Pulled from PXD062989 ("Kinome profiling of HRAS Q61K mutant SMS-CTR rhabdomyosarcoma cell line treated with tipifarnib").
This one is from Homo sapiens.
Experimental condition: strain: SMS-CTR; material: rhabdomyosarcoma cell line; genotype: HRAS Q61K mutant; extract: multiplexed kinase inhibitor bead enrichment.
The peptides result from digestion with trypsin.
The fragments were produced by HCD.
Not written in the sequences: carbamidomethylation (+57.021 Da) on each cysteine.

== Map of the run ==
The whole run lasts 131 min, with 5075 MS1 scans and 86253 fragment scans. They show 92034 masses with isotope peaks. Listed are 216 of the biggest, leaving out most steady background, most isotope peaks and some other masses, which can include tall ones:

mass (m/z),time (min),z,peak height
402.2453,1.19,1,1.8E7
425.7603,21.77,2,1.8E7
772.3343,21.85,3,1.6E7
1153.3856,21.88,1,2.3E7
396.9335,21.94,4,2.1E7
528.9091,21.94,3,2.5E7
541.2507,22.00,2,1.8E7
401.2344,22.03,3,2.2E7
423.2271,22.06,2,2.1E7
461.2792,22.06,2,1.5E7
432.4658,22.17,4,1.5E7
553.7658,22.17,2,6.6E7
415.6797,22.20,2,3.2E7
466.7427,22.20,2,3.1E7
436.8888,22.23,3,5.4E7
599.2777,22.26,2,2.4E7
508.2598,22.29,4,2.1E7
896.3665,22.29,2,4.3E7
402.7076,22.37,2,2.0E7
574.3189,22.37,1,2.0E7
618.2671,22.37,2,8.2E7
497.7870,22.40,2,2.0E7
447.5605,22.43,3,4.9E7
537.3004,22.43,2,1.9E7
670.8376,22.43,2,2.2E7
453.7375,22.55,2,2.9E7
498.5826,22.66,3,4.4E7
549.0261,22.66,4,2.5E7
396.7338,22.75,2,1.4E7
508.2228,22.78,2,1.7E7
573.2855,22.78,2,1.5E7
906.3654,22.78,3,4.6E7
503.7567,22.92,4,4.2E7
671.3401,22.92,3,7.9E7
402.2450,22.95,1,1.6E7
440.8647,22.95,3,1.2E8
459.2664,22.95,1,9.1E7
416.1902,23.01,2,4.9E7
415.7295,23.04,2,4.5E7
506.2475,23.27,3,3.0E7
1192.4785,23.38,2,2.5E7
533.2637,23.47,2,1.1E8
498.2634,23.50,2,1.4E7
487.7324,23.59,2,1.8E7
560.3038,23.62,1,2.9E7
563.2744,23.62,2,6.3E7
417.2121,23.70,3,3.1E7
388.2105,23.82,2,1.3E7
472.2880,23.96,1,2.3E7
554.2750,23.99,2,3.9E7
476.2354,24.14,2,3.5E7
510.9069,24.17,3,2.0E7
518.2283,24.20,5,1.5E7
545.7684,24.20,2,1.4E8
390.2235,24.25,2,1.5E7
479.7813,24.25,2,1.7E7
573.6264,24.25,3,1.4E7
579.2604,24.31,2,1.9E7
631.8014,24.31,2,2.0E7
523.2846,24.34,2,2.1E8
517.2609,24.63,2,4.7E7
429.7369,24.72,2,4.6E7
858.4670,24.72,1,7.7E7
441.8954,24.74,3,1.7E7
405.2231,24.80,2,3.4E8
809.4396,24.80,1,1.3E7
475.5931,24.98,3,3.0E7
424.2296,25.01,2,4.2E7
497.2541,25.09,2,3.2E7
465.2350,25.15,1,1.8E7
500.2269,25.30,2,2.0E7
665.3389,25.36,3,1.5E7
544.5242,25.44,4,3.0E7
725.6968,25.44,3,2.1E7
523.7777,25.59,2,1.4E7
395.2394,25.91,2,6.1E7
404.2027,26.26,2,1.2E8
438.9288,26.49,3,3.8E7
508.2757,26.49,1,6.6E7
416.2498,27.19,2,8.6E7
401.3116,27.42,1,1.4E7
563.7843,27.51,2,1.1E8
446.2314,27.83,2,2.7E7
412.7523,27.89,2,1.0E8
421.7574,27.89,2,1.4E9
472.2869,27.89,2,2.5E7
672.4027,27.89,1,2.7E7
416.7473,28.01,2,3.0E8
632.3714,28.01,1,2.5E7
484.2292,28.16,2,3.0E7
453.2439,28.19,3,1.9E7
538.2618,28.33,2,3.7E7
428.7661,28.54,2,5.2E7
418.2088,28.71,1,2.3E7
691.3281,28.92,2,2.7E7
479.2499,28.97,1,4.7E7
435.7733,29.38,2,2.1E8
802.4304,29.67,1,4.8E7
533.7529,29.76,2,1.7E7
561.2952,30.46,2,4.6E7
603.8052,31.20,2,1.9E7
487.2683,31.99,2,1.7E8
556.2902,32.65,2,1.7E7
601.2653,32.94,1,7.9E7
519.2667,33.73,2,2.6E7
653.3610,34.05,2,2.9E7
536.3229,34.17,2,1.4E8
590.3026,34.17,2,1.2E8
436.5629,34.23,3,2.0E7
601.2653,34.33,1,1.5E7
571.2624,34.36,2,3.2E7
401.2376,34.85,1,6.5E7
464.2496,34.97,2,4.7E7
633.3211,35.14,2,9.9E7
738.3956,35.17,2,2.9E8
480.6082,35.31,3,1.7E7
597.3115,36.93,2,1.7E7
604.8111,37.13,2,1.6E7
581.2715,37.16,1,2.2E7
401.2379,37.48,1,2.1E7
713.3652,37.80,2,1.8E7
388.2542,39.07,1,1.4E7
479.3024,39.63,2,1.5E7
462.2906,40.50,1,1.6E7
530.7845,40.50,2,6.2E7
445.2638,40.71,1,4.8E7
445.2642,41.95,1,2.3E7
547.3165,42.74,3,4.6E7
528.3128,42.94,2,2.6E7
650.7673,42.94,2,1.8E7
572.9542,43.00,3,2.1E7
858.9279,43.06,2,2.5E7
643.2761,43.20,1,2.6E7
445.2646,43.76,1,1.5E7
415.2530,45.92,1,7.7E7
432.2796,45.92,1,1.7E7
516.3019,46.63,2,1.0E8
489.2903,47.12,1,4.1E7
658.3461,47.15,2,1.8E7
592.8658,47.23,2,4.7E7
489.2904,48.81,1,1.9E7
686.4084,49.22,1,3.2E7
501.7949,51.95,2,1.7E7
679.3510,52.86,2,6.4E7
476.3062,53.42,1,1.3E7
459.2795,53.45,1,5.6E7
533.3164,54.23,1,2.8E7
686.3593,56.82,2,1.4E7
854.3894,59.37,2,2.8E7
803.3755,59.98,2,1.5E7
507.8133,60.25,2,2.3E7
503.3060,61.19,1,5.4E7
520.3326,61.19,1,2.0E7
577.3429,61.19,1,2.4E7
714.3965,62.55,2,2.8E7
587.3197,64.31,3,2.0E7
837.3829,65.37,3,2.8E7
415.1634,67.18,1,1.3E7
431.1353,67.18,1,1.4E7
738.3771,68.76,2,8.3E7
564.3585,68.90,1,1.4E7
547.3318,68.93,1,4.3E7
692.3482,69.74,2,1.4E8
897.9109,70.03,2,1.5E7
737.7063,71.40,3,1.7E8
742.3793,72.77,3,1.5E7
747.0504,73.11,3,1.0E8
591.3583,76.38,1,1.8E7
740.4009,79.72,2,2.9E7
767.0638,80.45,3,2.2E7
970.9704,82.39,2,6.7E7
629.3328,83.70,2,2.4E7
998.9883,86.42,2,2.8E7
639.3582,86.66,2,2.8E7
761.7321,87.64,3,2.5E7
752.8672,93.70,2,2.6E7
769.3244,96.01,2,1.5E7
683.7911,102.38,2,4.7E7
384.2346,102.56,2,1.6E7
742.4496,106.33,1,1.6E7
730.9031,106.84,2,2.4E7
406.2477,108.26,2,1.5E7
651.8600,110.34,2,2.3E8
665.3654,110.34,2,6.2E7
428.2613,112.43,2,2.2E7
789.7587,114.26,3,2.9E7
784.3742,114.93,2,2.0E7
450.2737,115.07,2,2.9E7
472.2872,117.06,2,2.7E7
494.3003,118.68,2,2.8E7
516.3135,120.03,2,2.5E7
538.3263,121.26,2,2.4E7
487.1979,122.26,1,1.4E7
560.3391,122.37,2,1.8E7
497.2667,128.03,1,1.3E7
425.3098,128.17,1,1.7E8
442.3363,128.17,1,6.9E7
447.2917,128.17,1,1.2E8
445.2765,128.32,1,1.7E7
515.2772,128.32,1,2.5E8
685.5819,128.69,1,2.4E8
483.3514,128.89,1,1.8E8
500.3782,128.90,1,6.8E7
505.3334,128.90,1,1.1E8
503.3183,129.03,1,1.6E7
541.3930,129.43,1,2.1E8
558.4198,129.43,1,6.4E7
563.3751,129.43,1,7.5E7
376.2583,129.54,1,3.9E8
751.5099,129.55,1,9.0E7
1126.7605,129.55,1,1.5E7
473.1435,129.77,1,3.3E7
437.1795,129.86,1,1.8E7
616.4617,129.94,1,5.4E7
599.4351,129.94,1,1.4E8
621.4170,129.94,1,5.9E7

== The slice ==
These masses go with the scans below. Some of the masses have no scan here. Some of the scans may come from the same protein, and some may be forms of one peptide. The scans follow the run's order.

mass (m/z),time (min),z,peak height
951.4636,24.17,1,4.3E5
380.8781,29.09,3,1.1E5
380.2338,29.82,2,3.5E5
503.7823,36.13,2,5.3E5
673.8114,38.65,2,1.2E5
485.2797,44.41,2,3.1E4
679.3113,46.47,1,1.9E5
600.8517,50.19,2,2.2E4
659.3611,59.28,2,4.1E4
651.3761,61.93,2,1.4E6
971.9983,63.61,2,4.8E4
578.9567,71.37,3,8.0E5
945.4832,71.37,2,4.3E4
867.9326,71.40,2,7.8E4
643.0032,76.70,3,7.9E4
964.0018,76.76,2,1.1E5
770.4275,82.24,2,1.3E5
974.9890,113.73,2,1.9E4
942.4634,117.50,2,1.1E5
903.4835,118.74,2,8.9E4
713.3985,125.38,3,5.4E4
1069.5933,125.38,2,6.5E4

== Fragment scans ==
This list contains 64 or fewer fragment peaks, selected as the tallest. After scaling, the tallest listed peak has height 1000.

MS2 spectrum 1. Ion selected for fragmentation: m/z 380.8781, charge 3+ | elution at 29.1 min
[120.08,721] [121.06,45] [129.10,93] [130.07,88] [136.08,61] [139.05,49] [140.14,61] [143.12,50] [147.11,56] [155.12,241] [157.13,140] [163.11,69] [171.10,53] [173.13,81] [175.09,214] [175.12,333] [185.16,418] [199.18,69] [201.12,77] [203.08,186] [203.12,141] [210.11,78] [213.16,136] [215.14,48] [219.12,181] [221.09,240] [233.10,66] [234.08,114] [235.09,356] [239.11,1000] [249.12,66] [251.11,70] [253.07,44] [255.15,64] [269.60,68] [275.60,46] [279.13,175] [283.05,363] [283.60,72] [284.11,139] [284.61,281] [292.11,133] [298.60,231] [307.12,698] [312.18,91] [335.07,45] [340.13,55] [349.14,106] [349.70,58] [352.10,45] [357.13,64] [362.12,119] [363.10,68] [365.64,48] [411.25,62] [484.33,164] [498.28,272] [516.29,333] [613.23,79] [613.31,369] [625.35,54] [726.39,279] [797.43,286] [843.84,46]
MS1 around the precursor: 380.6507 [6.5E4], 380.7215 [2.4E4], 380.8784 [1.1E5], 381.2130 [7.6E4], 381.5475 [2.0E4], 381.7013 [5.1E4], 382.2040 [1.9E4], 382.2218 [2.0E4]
Fragment assignments:
m/z 175.12: y1
m/z 312.18: y2
m/z 411.25: y3
m/z 498.28: y4
m/z 613.31: y5
m/z 726.39: y6
m/z 797.43: y7
m/z 213.16: b2
m/z 185.16: a2
Matches:
1. IVMAIDSVHR: 99%

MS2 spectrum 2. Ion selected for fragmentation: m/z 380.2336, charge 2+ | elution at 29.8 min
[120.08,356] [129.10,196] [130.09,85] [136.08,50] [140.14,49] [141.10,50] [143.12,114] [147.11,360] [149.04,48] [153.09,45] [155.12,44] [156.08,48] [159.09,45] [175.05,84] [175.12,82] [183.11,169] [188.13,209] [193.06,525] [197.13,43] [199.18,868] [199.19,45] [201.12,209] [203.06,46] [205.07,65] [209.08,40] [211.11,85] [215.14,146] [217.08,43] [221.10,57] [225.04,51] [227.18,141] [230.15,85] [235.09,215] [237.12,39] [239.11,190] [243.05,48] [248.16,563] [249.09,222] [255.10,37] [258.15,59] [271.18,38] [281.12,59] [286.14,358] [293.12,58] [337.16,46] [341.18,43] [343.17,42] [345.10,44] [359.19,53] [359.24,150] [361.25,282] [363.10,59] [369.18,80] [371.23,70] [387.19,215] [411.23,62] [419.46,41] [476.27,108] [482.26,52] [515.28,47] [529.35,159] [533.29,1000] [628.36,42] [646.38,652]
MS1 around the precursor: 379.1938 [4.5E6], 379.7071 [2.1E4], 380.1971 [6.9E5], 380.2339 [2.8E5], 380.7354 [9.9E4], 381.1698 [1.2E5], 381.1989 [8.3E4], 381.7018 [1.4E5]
Fragment assignments:
m/z 147.11: y1
m/z 248.16: y2
m/z 361.25: y3
m/z 476.27: y4
m/z 533.29: y5
m/z 646.38: y6
m/z 227.18: b2
m/z 129.10: y1-H2O
m/z 130.09: y1-NH3
m/z 230.15: y2-H2O
m/z 515.28: y5-H2O
m/z 258.15: y5-H2O++
m/z 628.36: y6-H2O
m/z 199.18: a2
m/z 371.23: parent-H2O++
m/z 197.13: int(LT-H2O)
m/z 215.14: int(LT)
m/z 286.14: int(LGD)
m/z 387.19: int(GDLT)
Matches:
1. LLGDLTK: 99%

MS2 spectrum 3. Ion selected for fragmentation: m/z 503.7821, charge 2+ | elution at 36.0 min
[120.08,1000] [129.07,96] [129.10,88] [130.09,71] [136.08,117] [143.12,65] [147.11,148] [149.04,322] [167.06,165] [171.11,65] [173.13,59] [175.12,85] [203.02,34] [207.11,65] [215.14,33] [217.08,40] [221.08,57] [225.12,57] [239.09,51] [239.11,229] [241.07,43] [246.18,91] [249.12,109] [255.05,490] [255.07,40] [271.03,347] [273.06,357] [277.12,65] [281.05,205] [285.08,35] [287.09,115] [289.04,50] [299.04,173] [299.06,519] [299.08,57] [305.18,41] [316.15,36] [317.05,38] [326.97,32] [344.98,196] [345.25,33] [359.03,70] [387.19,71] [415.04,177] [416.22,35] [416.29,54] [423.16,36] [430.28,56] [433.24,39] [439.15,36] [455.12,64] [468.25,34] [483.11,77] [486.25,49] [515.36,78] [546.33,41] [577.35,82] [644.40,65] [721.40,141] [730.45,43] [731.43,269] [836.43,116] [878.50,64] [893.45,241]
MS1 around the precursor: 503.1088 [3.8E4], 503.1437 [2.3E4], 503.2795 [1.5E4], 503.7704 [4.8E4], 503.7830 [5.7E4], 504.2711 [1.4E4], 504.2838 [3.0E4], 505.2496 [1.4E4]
Fragment assignments:
m/z 147.11: y1
m/z 246.18: y2
m/z 345.25: y3
m/z 416.29: y4
m/z 515.36: y5
m/z 644.40: y6
m/z 731.43: y7
m/z 878.50: y8
m/z 129.07: b2
m/z 129.10: y1-H2O
m/z 130.09: y1-NH3
m/z 316.15: int(SEV)
m/z 387.19: int(SEVA)
m/z 120.08: Imm-F
Matches:
1. GAFSEVAVVK: 99%
Likely interfering peptide: LGDGSFGVVR (2+), giving b2 171.11, y1 175.12, y4 430.28, y5 577.35, y7 721.40, y8 836.43, y9 893.45

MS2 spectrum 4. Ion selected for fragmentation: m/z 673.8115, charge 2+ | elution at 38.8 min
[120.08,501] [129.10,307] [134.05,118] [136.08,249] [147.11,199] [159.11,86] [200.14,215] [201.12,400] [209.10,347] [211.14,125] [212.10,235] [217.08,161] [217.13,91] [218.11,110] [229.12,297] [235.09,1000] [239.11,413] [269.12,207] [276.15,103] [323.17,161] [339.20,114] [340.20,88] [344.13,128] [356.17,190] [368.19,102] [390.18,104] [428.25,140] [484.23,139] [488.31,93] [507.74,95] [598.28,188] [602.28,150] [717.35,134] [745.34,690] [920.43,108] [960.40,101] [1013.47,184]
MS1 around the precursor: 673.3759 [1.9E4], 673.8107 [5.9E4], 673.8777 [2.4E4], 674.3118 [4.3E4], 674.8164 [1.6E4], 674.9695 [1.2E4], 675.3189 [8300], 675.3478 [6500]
Fragment assignments:
m/z 134.05: y1
m/z 235.09: y2
m/z 602.28: y6
m/z 209.10: b2
m/z 356.17: b3
m/z 484.23: b4
m/z 598.28: b5
m/z 745.34: b6
m/z 1013.47: b9
m/z 217.08: y2-H2O
m/z 717.35: a6
m/z 201.12: int(VT)
m/z 212.10: int(PN)
m/z 269.12: int(PNG)
m/z 368.19: int(PNGV)
m/z 390.18: int(FQN)
m/z 120.08: Imm-F
Matches:
1. AHFQNFPNGVTD: 99%

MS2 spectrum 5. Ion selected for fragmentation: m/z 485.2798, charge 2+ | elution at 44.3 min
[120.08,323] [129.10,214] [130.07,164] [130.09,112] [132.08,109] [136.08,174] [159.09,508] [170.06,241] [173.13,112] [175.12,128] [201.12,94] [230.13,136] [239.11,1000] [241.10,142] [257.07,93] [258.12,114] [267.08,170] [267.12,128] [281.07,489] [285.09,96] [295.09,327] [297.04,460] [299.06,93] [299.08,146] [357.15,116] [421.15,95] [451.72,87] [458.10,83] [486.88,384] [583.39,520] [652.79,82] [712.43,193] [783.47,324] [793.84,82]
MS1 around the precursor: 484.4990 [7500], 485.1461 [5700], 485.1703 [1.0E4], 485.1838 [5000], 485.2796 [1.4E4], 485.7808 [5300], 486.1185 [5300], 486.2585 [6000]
Fragment assignments:
m/z 175.12: y1
m/z 583.39: y5
m/z 712.43: y6
m/z 783.47: y7
m/z 258.12: b2
m/z 230.13: a2
m/z 159.09: Imm-W
Matches:
1. WAEPIVVR: 99%

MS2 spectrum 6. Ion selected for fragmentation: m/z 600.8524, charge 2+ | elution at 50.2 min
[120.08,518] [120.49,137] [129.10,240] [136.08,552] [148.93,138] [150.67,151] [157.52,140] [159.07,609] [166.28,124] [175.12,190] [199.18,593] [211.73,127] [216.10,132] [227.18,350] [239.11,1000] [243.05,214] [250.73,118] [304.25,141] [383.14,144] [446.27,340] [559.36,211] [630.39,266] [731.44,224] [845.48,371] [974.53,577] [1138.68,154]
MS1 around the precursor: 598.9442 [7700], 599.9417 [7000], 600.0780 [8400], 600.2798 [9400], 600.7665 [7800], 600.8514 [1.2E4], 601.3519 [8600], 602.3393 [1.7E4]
Fragment assignments:
m/z 175.12: y1
m/z 446.27: y4
m/z 559.36: y5
m/z 630.39: y6
m/z 731.44: y7
m/z 845.48: y8
m/z 974.53: y9
m/z 227.18: b2
m/z 199.18: a2
m/z 216.10: int(NT)
Matches:
1. LLENTAITIGR: 99%

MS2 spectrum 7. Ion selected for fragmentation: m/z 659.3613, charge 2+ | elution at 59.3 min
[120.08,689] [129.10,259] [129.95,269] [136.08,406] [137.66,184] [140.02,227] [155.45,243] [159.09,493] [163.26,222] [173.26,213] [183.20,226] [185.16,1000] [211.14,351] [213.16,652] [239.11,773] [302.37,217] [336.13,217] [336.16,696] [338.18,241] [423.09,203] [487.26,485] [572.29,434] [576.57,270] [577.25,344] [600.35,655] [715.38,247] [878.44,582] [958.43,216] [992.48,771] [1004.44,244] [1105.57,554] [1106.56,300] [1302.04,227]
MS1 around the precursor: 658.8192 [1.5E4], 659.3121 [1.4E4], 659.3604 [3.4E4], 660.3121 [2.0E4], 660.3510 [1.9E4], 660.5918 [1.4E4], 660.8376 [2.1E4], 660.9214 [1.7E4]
Fragment assignments:
m/z 487.26: y4
m/z 600.35: y5
m/z 715.38: y6
m/z 878.44: y7
m/z 992.48: y8
m/z 1105.57: y9
m/z 213.16: b2
m/z 185.16: a2
m/z 211.14: int(LP)
m/z 136.08: Imm-Y
Matches:
1. LVINYDLPTNR: 99%

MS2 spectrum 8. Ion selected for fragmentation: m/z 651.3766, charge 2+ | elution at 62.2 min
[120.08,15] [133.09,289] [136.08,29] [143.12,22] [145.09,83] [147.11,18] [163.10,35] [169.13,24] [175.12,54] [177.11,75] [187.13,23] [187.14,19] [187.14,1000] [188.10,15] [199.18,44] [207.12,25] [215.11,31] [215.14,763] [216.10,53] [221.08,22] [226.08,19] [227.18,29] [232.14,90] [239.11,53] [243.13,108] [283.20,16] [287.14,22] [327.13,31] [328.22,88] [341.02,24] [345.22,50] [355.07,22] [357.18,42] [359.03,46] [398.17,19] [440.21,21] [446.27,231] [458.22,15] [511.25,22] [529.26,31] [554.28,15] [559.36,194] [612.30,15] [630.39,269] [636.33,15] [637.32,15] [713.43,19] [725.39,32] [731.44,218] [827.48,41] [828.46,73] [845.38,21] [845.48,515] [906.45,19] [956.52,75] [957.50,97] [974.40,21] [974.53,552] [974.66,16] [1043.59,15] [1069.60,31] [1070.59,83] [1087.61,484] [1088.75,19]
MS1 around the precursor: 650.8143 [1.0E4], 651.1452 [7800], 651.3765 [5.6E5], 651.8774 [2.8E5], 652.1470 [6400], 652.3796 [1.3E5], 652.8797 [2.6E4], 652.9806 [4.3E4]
Compared with scan 6, this peptide measures about 101.05 Da heavier. Recurring here: that scan's y1, y4, y5, y6, y7, y8 and y9. Moved by the same mass: scan 6's b2 to 328.22 (b3 here).
Fragment assignments:
m/z 175.12: y1
m/z 232.14: y2
m/z 345.22: y3
m/z 446.27: y4
m/z 559.36: y5
m/z 630.39: y6
m/z 731.44: y7
m/z 845.48: y8
m/z 974.53: y9
m/z 1087.61: y10
m/z 215.14: b2
m/z 328.22: b3
m/z 215.11: y2-NH3
m/z 713.43: y7-H2O
m/z 827.48: y8-H2O
m/z 828.46: y8-NH3
m/z 956.52: y9-H2O
m/z 957.50: y9-NH3
m/z 1069.60: y10-H2O
m/z 554.28: b5-NH3
m/z 725.39: b7-H2O
m/z 187.14: a2
m/z 188.10: int(NT-CO)
m/z 199.18: int(LL-CO)
m/z 216.10: int(NT)
m/z 227.18: int(LL)
m/z 243.13: int(LE)
m/z 287.14: int(NTA)
m/z 357.18: int(LEN)
m/z 458.22: int(LENT)
Matches:
1. TLLENTAITIGR: 99%

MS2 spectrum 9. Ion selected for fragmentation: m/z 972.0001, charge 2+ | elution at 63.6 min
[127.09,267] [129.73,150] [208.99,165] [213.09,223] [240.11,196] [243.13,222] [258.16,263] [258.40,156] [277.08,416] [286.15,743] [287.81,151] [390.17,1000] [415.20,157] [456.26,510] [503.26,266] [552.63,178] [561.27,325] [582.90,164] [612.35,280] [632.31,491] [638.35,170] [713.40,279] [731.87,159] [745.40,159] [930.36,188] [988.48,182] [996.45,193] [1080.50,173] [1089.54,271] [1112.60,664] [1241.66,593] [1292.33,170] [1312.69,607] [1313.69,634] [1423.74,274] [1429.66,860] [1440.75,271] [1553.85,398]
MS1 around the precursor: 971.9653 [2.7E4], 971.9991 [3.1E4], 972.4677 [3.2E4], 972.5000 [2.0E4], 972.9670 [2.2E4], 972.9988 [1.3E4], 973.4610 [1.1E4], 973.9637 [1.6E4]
Fragment assignments:
m/z 456.26: y4
m/z 612.35: y6
m/z 713.40: y7
m/z 1112.60: y12
m/z 1241.66: y13
m/z 1312.69: y14
m/z 1440.75: y15
m/z 1553.85: y16
m/z 277.08: b2
m/z 390.17: b3
m/z 503.26: b4
m/z 1423.74: y15-NH3
m/z 213.09: b2-CH4SO
m/z 638.35: b6-CH4SO
m/z 243.13: int(EL)
m/z 1313.69: y14 M+1
Matches:
1. M[Oxidation]ELLQAEGATAVTGVPSPR: 99%
Likely interfering peptide: VWLDPNETNEIANANSR (2+), giving b2 286.15, y5 561.27, y6 632.31, y7 745.40, y10 1089.54

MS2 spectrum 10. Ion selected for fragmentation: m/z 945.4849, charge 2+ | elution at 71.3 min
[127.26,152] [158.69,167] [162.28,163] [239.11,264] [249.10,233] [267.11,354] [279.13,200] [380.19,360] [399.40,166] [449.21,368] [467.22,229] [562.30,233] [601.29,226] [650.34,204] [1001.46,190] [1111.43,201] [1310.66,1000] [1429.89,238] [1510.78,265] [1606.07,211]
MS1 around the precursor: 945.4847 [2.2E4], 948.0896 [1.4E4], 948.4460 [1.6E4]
Fragment assignments:
m/z 601.29: y5
m/z 1001.46: y9
m/z 1310.66: y12
m/z 1510.78: y14
m/z 267.11: b2
m/z 380.19: b3
m/z 467.22: b4
m/z 249.10: b2-H2O
m/z 449.21: b4-H2O
m/z 562.30: b5-H2O
Matches:
1. EHLSLPLVDEGVPEEAR: 90%

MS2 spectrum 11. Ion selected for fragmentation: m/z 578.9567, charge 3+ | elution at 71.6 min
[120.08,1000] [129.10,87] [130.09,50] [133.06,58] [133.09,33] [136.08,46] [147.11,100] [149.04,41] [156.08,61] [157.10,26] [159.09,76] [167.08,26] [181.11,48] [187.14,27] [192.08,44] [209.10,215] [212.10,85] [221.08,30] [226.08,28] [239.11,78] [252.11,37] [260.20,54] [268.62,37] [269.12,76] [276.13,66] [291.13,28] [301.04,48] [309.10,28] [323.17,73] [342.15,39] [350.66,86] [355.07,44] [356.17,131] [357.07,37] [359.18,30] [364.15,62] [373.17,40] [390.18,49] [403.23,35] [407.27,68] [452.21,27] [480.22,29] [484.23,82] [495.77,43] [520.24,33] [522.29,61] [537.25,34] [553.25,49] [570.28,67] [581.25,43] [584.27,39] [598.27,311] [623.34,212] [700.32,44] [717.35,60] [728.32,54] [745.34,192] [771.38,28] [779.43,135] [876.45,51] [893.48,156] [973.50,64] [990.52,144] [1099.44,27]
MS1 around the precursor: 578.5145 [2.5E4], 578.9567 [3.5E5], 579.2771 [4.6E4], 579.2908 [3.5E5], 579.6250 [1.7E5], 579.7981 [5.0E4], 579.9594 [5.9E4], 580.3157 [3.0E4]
Compared with scan 4, this peptide measures about 388.24 Da heavier. The peaks in common include scan 4's b2, b3, b4, b5 and b6. Shifted by that mass: scan 4's y1 to 522.29 (y4 here), y2 to 623.34 (y5 here), y6 to 990.52 (y9 here).
Fragment assignments:
m/z 147.11: y1
m/z 260.20: y2
m/z 407.27: y3
m/z 522.29: y4
m/z 623.34: y5
m/z 779.43: y7
m/z 893.48: y8
m/z 990.52: y9
m/z 495.77: y9++
m/z 209.10: b2
m/z 356.17: b3
m/z 484.23: b4
m/z 598.27: b5
m/z 745.34: b6
m/z 373.17: b6++
m/z 129.10: y1-H2O
m/z 130.09: y1-NH3
m/z 876.45: y8-NH3
m/z 973.50: y9-NH3
m/z 581.25: b5-NH3
m/z 291.13: b5-NH3++
m/z 728.32: b6-NH3
m/z 181.11: a2
m/z 570.28: a5
m/z 717.35: a6
m/z 157.10: int(GV)
m/z 212.10: int(PN)
m/z 269.12: int(PNG)
m/z 276.13: int(FQ)
m/z 364.15: int(TDF)
m/z 390.18: int(FQN)
m/z 537.25: int(FQNF)
m/z 584.27: int(PNGVTD)
m/z 120.08: Imm-F
Matches:
1. AHFQNFPNGVTDFIK: 99%

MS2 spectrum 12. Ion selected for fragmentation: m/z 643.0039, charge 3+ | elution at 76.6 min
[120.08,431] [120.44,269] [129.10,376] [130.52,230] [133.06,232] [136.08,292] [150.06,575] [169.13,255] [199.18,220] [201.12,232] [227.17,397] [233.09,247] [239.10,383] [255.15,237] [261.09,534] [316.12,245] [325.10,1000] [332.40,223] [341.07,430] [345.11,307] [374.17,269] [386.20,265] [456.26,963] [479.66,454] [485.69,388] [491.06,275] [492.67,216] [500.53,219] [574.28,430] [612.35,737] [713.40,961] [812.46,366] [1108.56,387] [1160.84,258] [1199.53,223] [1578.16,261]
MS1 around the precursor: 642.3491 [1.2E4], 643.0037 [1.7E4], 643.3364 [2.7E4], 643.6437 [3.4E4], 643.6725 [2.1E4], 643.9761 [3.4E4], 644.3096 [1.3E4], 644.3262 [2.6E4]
Relative to scan 9, the neutral mass is about 16.00 Da lighter. Shared peaks include scan 9's y4, y6 and y7. Shifted by that mass: scan 9's b2 to 261.09, b3 to 374.17.
Fragment assignments:
m/z 456.26: y4
m/z 612.35: y6
m/z 713.40: y7
m/z 812.46: y8
m/z 261.09: b2
m/z 374.17: b3
m/z 255.15: y2-NH3
m/z 233.09: a2
Matches:
1. MELLQAEGATAVTGVPSPR: 90%

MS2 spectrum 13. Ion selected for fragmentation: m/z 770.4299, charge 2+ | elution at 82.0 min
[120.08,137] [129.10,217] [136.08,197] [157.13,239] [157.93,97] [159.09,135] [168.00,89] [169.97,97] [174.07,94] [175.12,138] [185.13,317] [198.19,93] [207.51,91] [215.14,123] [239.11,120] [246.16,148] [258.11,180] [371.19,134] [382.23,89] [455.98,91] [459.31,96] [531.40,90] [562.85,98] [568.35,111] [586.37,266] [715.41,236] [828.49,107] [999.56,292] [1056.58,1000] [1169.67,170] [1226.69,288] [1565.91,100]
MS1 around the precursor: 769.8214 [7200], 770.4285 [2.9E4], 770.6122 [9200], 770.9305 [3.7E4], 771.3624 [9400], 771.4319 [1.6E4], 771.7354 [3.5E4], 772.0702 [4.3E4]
Fragment assignments:
m/z 175.12: y1
m/z 246.16: y2
m/z 586.37: y5
m/z 715.41: y6
m/z 828.49: y7
m/z 999.56: y9
m/z 1056.58: y10
m/z 1169.67: y11
m/z 1226.69: y12
m/z 185.13: b2
m/z 371.19: b4
m/z 157.13: a2
m/z 258.11: int(EQ)
Matches:
1. LAEGLGGNIEQLVAR: 99%

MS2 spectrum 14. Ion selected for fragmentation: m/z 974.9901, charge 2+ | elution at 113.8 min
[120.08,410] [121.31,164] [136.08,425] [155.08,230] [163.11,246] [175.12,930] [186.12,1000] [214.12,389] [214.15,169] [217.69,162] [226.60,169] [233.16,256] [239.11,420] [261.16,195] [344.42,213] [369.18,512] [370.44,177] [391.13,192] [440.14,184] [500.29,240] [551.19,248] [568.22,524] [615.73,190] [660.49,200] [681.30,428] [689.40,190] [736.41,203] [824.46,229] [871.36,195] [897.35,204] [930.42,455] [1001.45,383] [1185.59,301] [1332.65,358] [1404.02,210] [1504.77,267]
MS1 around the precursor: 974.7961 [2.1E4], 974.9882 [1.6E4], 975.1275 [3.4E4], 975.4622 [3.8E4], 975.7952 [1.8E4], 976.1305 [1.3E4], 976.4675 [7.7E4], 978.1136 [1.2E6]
Fragment assignments:
m/z 175.12: y1
m/z 500.29: y4
m/z 930.42: y8
m/z 1001.45: y9
m/z 1185.59: y11
m/z 1332.65: y12
m/z 261.16: b2
m/z 233.16: a2
m/z 120.08: Imm-F
Matches:
1. FIENLFALAGDEEPEVR: 90%

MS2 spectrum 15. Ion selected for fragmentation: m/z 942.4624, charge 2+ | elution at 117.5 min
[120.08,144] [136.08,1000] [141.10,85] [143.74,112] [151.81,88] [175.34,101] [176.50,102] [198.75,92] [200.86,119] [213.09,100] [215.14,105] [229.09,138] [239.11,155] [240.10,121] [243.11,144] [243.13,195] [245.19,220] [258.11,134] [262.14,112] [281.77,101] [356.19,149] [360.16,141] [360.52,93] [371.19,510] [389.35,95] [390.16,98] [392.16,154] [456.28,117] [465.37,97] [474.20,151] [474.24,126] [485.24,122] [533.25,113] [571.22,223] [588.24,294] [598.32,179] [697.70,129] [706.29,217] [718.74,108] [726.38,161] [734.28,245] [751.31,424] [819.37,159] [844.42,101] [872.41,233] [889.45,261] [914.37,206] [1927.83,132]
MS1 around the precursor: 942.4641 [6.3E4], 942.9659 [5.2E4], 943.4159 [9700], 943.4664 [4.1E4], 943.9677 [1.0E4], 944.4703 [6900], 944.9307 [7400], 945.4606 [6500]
Fragment assignments:
m/z 245.19: y2
m/z 243.13: b2
m/z 371.19: b3
m/z 598.32: b5
m/z 726.38: b6
m/z 889.45: b7
m/z 872.41: b7-NH3
m/z 215.14: a2
m/z 356.19: int(QLN)
m/z 360.16: int(PDF)
m/z 392.16: int(NNY)
m/z 474.20: int(PDFN)
m/z 485.24: int(EQLN)
m/z 588.24: int(PDFNN)
m/z 751.31: int(PDFNNY)
m/z 120.08: Imm-F
m/z 136.08: Imm-Y
Matches:
1. LEQLNQYPDFNNYLI: 90%

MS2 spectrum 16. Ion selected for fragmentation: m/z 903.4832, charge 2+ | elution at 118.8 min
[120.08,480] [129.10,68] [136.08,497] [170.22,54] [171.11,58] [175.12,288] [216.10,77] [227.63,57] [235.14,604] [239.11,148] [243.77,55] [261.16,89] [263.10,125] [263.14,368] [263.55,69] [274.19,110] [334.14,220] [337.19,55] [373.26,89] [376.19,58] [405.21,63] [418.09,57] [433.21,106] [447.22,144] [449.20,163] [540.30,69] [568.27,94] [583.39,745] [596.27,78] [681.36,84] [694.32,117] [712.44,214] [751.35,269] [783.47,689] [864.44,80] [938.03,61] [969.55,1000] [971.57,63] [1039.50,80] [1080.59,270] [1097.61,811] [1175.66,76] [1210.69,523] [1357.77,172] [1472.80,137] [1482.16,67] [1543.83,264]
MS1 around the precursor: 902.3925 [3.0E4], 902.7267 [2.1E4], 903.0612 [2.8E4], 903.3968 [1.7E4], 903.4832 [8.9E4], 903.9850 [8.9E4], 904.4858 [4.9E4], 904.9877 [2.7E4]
Compared with scan 5, the neutral mass is about 836.41 Da heavier. The peaks in common include scan 5's y1, y5, y6 and y7.
Fragment assignments:
m/z 175.12: y1
m/z 274.19: y2
m/z 373.26: y3
m/z 583.39: y5
m/z 712.44: y6
m/z 783.47: y7
m/z 969.55: y8
m/z 1097.61: y9
m/z 1210.69: y10
m/z 1357.77: y11
m/z 1472.80: y12
m/z 1543.83: y13
m/z 263.14: b2
m/z 449.20: b4
m/z 596.27: b5
m/z 1080.59: y9-NH3
m/z 540.30: y9-H2O++
m/z 235.14: a2
m/z 568.27: a5
m/z 171.11: int(VA)
m/z 261.16: int(FL)
m/z 263.10: int(DF)
m/z 334.14: int(ADF)
m/z 376.19: int(DFL)
m/z 447.22: int(ADFL)
m/z 120.08: Imm-F
m/z 136.08: Imm-Y
Matches:
1. YVADFLQWAEPIVVR: 99%

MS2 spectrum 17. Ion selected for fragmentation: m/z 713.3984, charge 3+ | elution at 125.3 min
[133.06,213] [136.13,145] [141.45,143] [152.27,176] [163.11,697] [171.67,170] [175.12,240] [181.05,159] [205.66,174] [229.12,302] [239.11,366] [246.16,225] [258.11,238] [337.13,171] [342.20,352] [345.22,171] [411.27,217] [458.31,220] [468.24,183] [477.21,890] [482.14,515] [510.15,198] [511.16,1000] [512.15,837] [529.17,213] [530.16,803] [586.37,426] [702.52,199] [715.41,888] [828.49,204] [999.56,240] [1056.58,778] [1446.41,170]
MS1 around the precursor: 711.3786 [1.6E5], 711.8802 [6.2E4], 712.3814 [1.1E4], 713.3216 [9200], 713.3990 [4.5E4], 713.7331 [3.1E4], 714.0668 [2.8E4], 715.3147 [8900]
Relative to scan 13, this peptide measures about 598.33 Da heavier. Recurring here: that scan's y1, y2, y5, y6, y7, y9 and y10.
Fragment assignments:
m/z 175.12: y1
m/z 246.16: y2
m/z 345.22: y3
m/z 458.31: y4
m/z 586.37: y5
m/z 715.41: y6
m/z 828.49: y7
m/z 999.56: y9
m/z 1056.58: y10
m/z 229.12: b2
m/z 342.20: b3
m/z 258.11: int(AEG)
Matches:
1. LDLLSGLAEGLGGNIEQLVAR: 99%

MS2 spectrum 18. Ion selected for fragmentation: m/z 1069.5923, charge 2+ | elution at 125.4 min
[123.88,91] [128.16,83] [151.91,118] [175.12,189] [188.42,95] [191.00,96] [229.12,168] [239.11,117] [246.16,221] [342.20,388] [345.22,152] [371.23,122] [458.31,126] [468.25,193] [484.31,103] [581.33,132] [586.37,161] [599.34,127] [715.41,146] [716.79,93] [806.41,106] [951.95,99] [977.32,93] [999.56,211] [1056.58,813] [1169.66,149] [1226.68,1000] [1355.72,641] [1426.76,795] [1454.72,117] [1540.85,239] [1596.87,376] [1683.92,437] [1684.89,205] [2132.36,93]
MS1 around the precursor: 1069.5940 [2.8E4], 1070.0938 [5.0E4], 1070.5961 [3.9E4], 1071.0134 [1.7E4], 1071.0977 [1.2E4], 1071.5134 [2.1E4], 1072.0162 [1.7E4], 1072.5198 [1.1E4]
Same neutral mass as scan 17, in a different charge state and at about the same time. Recurring here: scan 17's y1, y2, y3, y4, y5, y6, y9 and y10.
Fragment assignments:
m/z 175.12: y1
m/z 246.16: y2
m/z 345.22: y3
m/z 458.31: y4
m/z 586.37: y5
m/z 715.41: y6
m/z 999.56: y9
m/z 1056.58: y10
m/z 1169.66: y11
m/z 1226.68: y12
m/z 1355.72: y13
m/z 1426.76: y14
m/z 1596.87: y16
m/z 229.12: b2
m/z 342.20: b3
m/z 599.34: b6
m/z 581.33: b6-H2O
m/z 371.23: int(LLSG)
Matches:
1. LDLLSGLAEGLGGNIEQLVAR: 99%

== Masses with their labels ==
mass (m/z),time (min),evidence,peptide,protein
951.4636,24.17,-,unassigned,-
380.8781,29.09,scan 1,IVMAIDSVHR,DMPK
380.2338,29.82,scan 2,LLGDLTK,TNPO1 (or a close relative)
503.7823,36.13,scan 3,GAFSEVAVVK,DMPK
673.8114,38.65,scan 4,AHFQNFPNGVTD,TNPO1
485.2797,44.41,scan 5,WAEPIVVR,DMPK
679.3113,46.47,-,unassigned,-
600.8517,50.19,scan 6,LLENTAITIGR,TNPO1
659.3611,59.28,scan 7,LVINYDLPTNR,EIF4A1 (or a close relative)
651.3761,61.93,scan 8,TLLENTAITIGR,TNPO1
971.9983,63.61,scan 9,M[Oxidation]ELLQAEGATAVTGVPSPR,DMPK
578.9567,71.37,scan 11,AHFQNFPNGVTDFIK,TNPO1
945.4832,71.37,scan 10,EHLSLPLVDEGVPEEAR,DMPK
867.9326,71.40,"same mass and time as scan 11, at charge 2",AHFQNFPNGVTDFIK,TNPO1
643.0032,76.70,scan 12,MELLQAEGATAVTGVPSPR,DMPK
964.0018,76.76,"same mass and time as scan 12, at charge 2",MELLQAEGATAVTGVPSPR,DMPK
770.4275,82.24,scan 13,LAEGLGGNIEQLVAR,TNPO1
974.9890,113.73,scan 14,FIENLFALAGDEEPEVR,TNPO1
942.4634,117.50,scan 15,LEQLNQYPDFNNYLI,TNPO1
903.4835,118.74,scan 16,YVADFLQWAEPIVVR,DMPK
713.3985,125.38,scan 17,LDLLSGLAEGLGGNIEQLVAR,TNPO1
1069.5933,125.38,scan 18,LDLLSGLAEGLGGNIEQLVAR,TNPO1

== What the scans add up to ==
- Scans 1, 3, 5, 9, 10, 12 and 16: 6 peptides of Myotonin-protein kinase (DMPK, Q09013). These scans cover residues 46-60, 80-89, 179-188, 295-311 and 524-542 of its 629 residues.
- Scans 2, 4, 6, 8, 11, 13, 14, 15, 17 and 18: 9 peptides of Transportin-1 (TNPO1, Q92973). These scans cover residues 45-59, 86-100, 224-240, 653-673, 698-704 and 774-785 of its 898 residues. 1 of the peptides could also come from a close relative.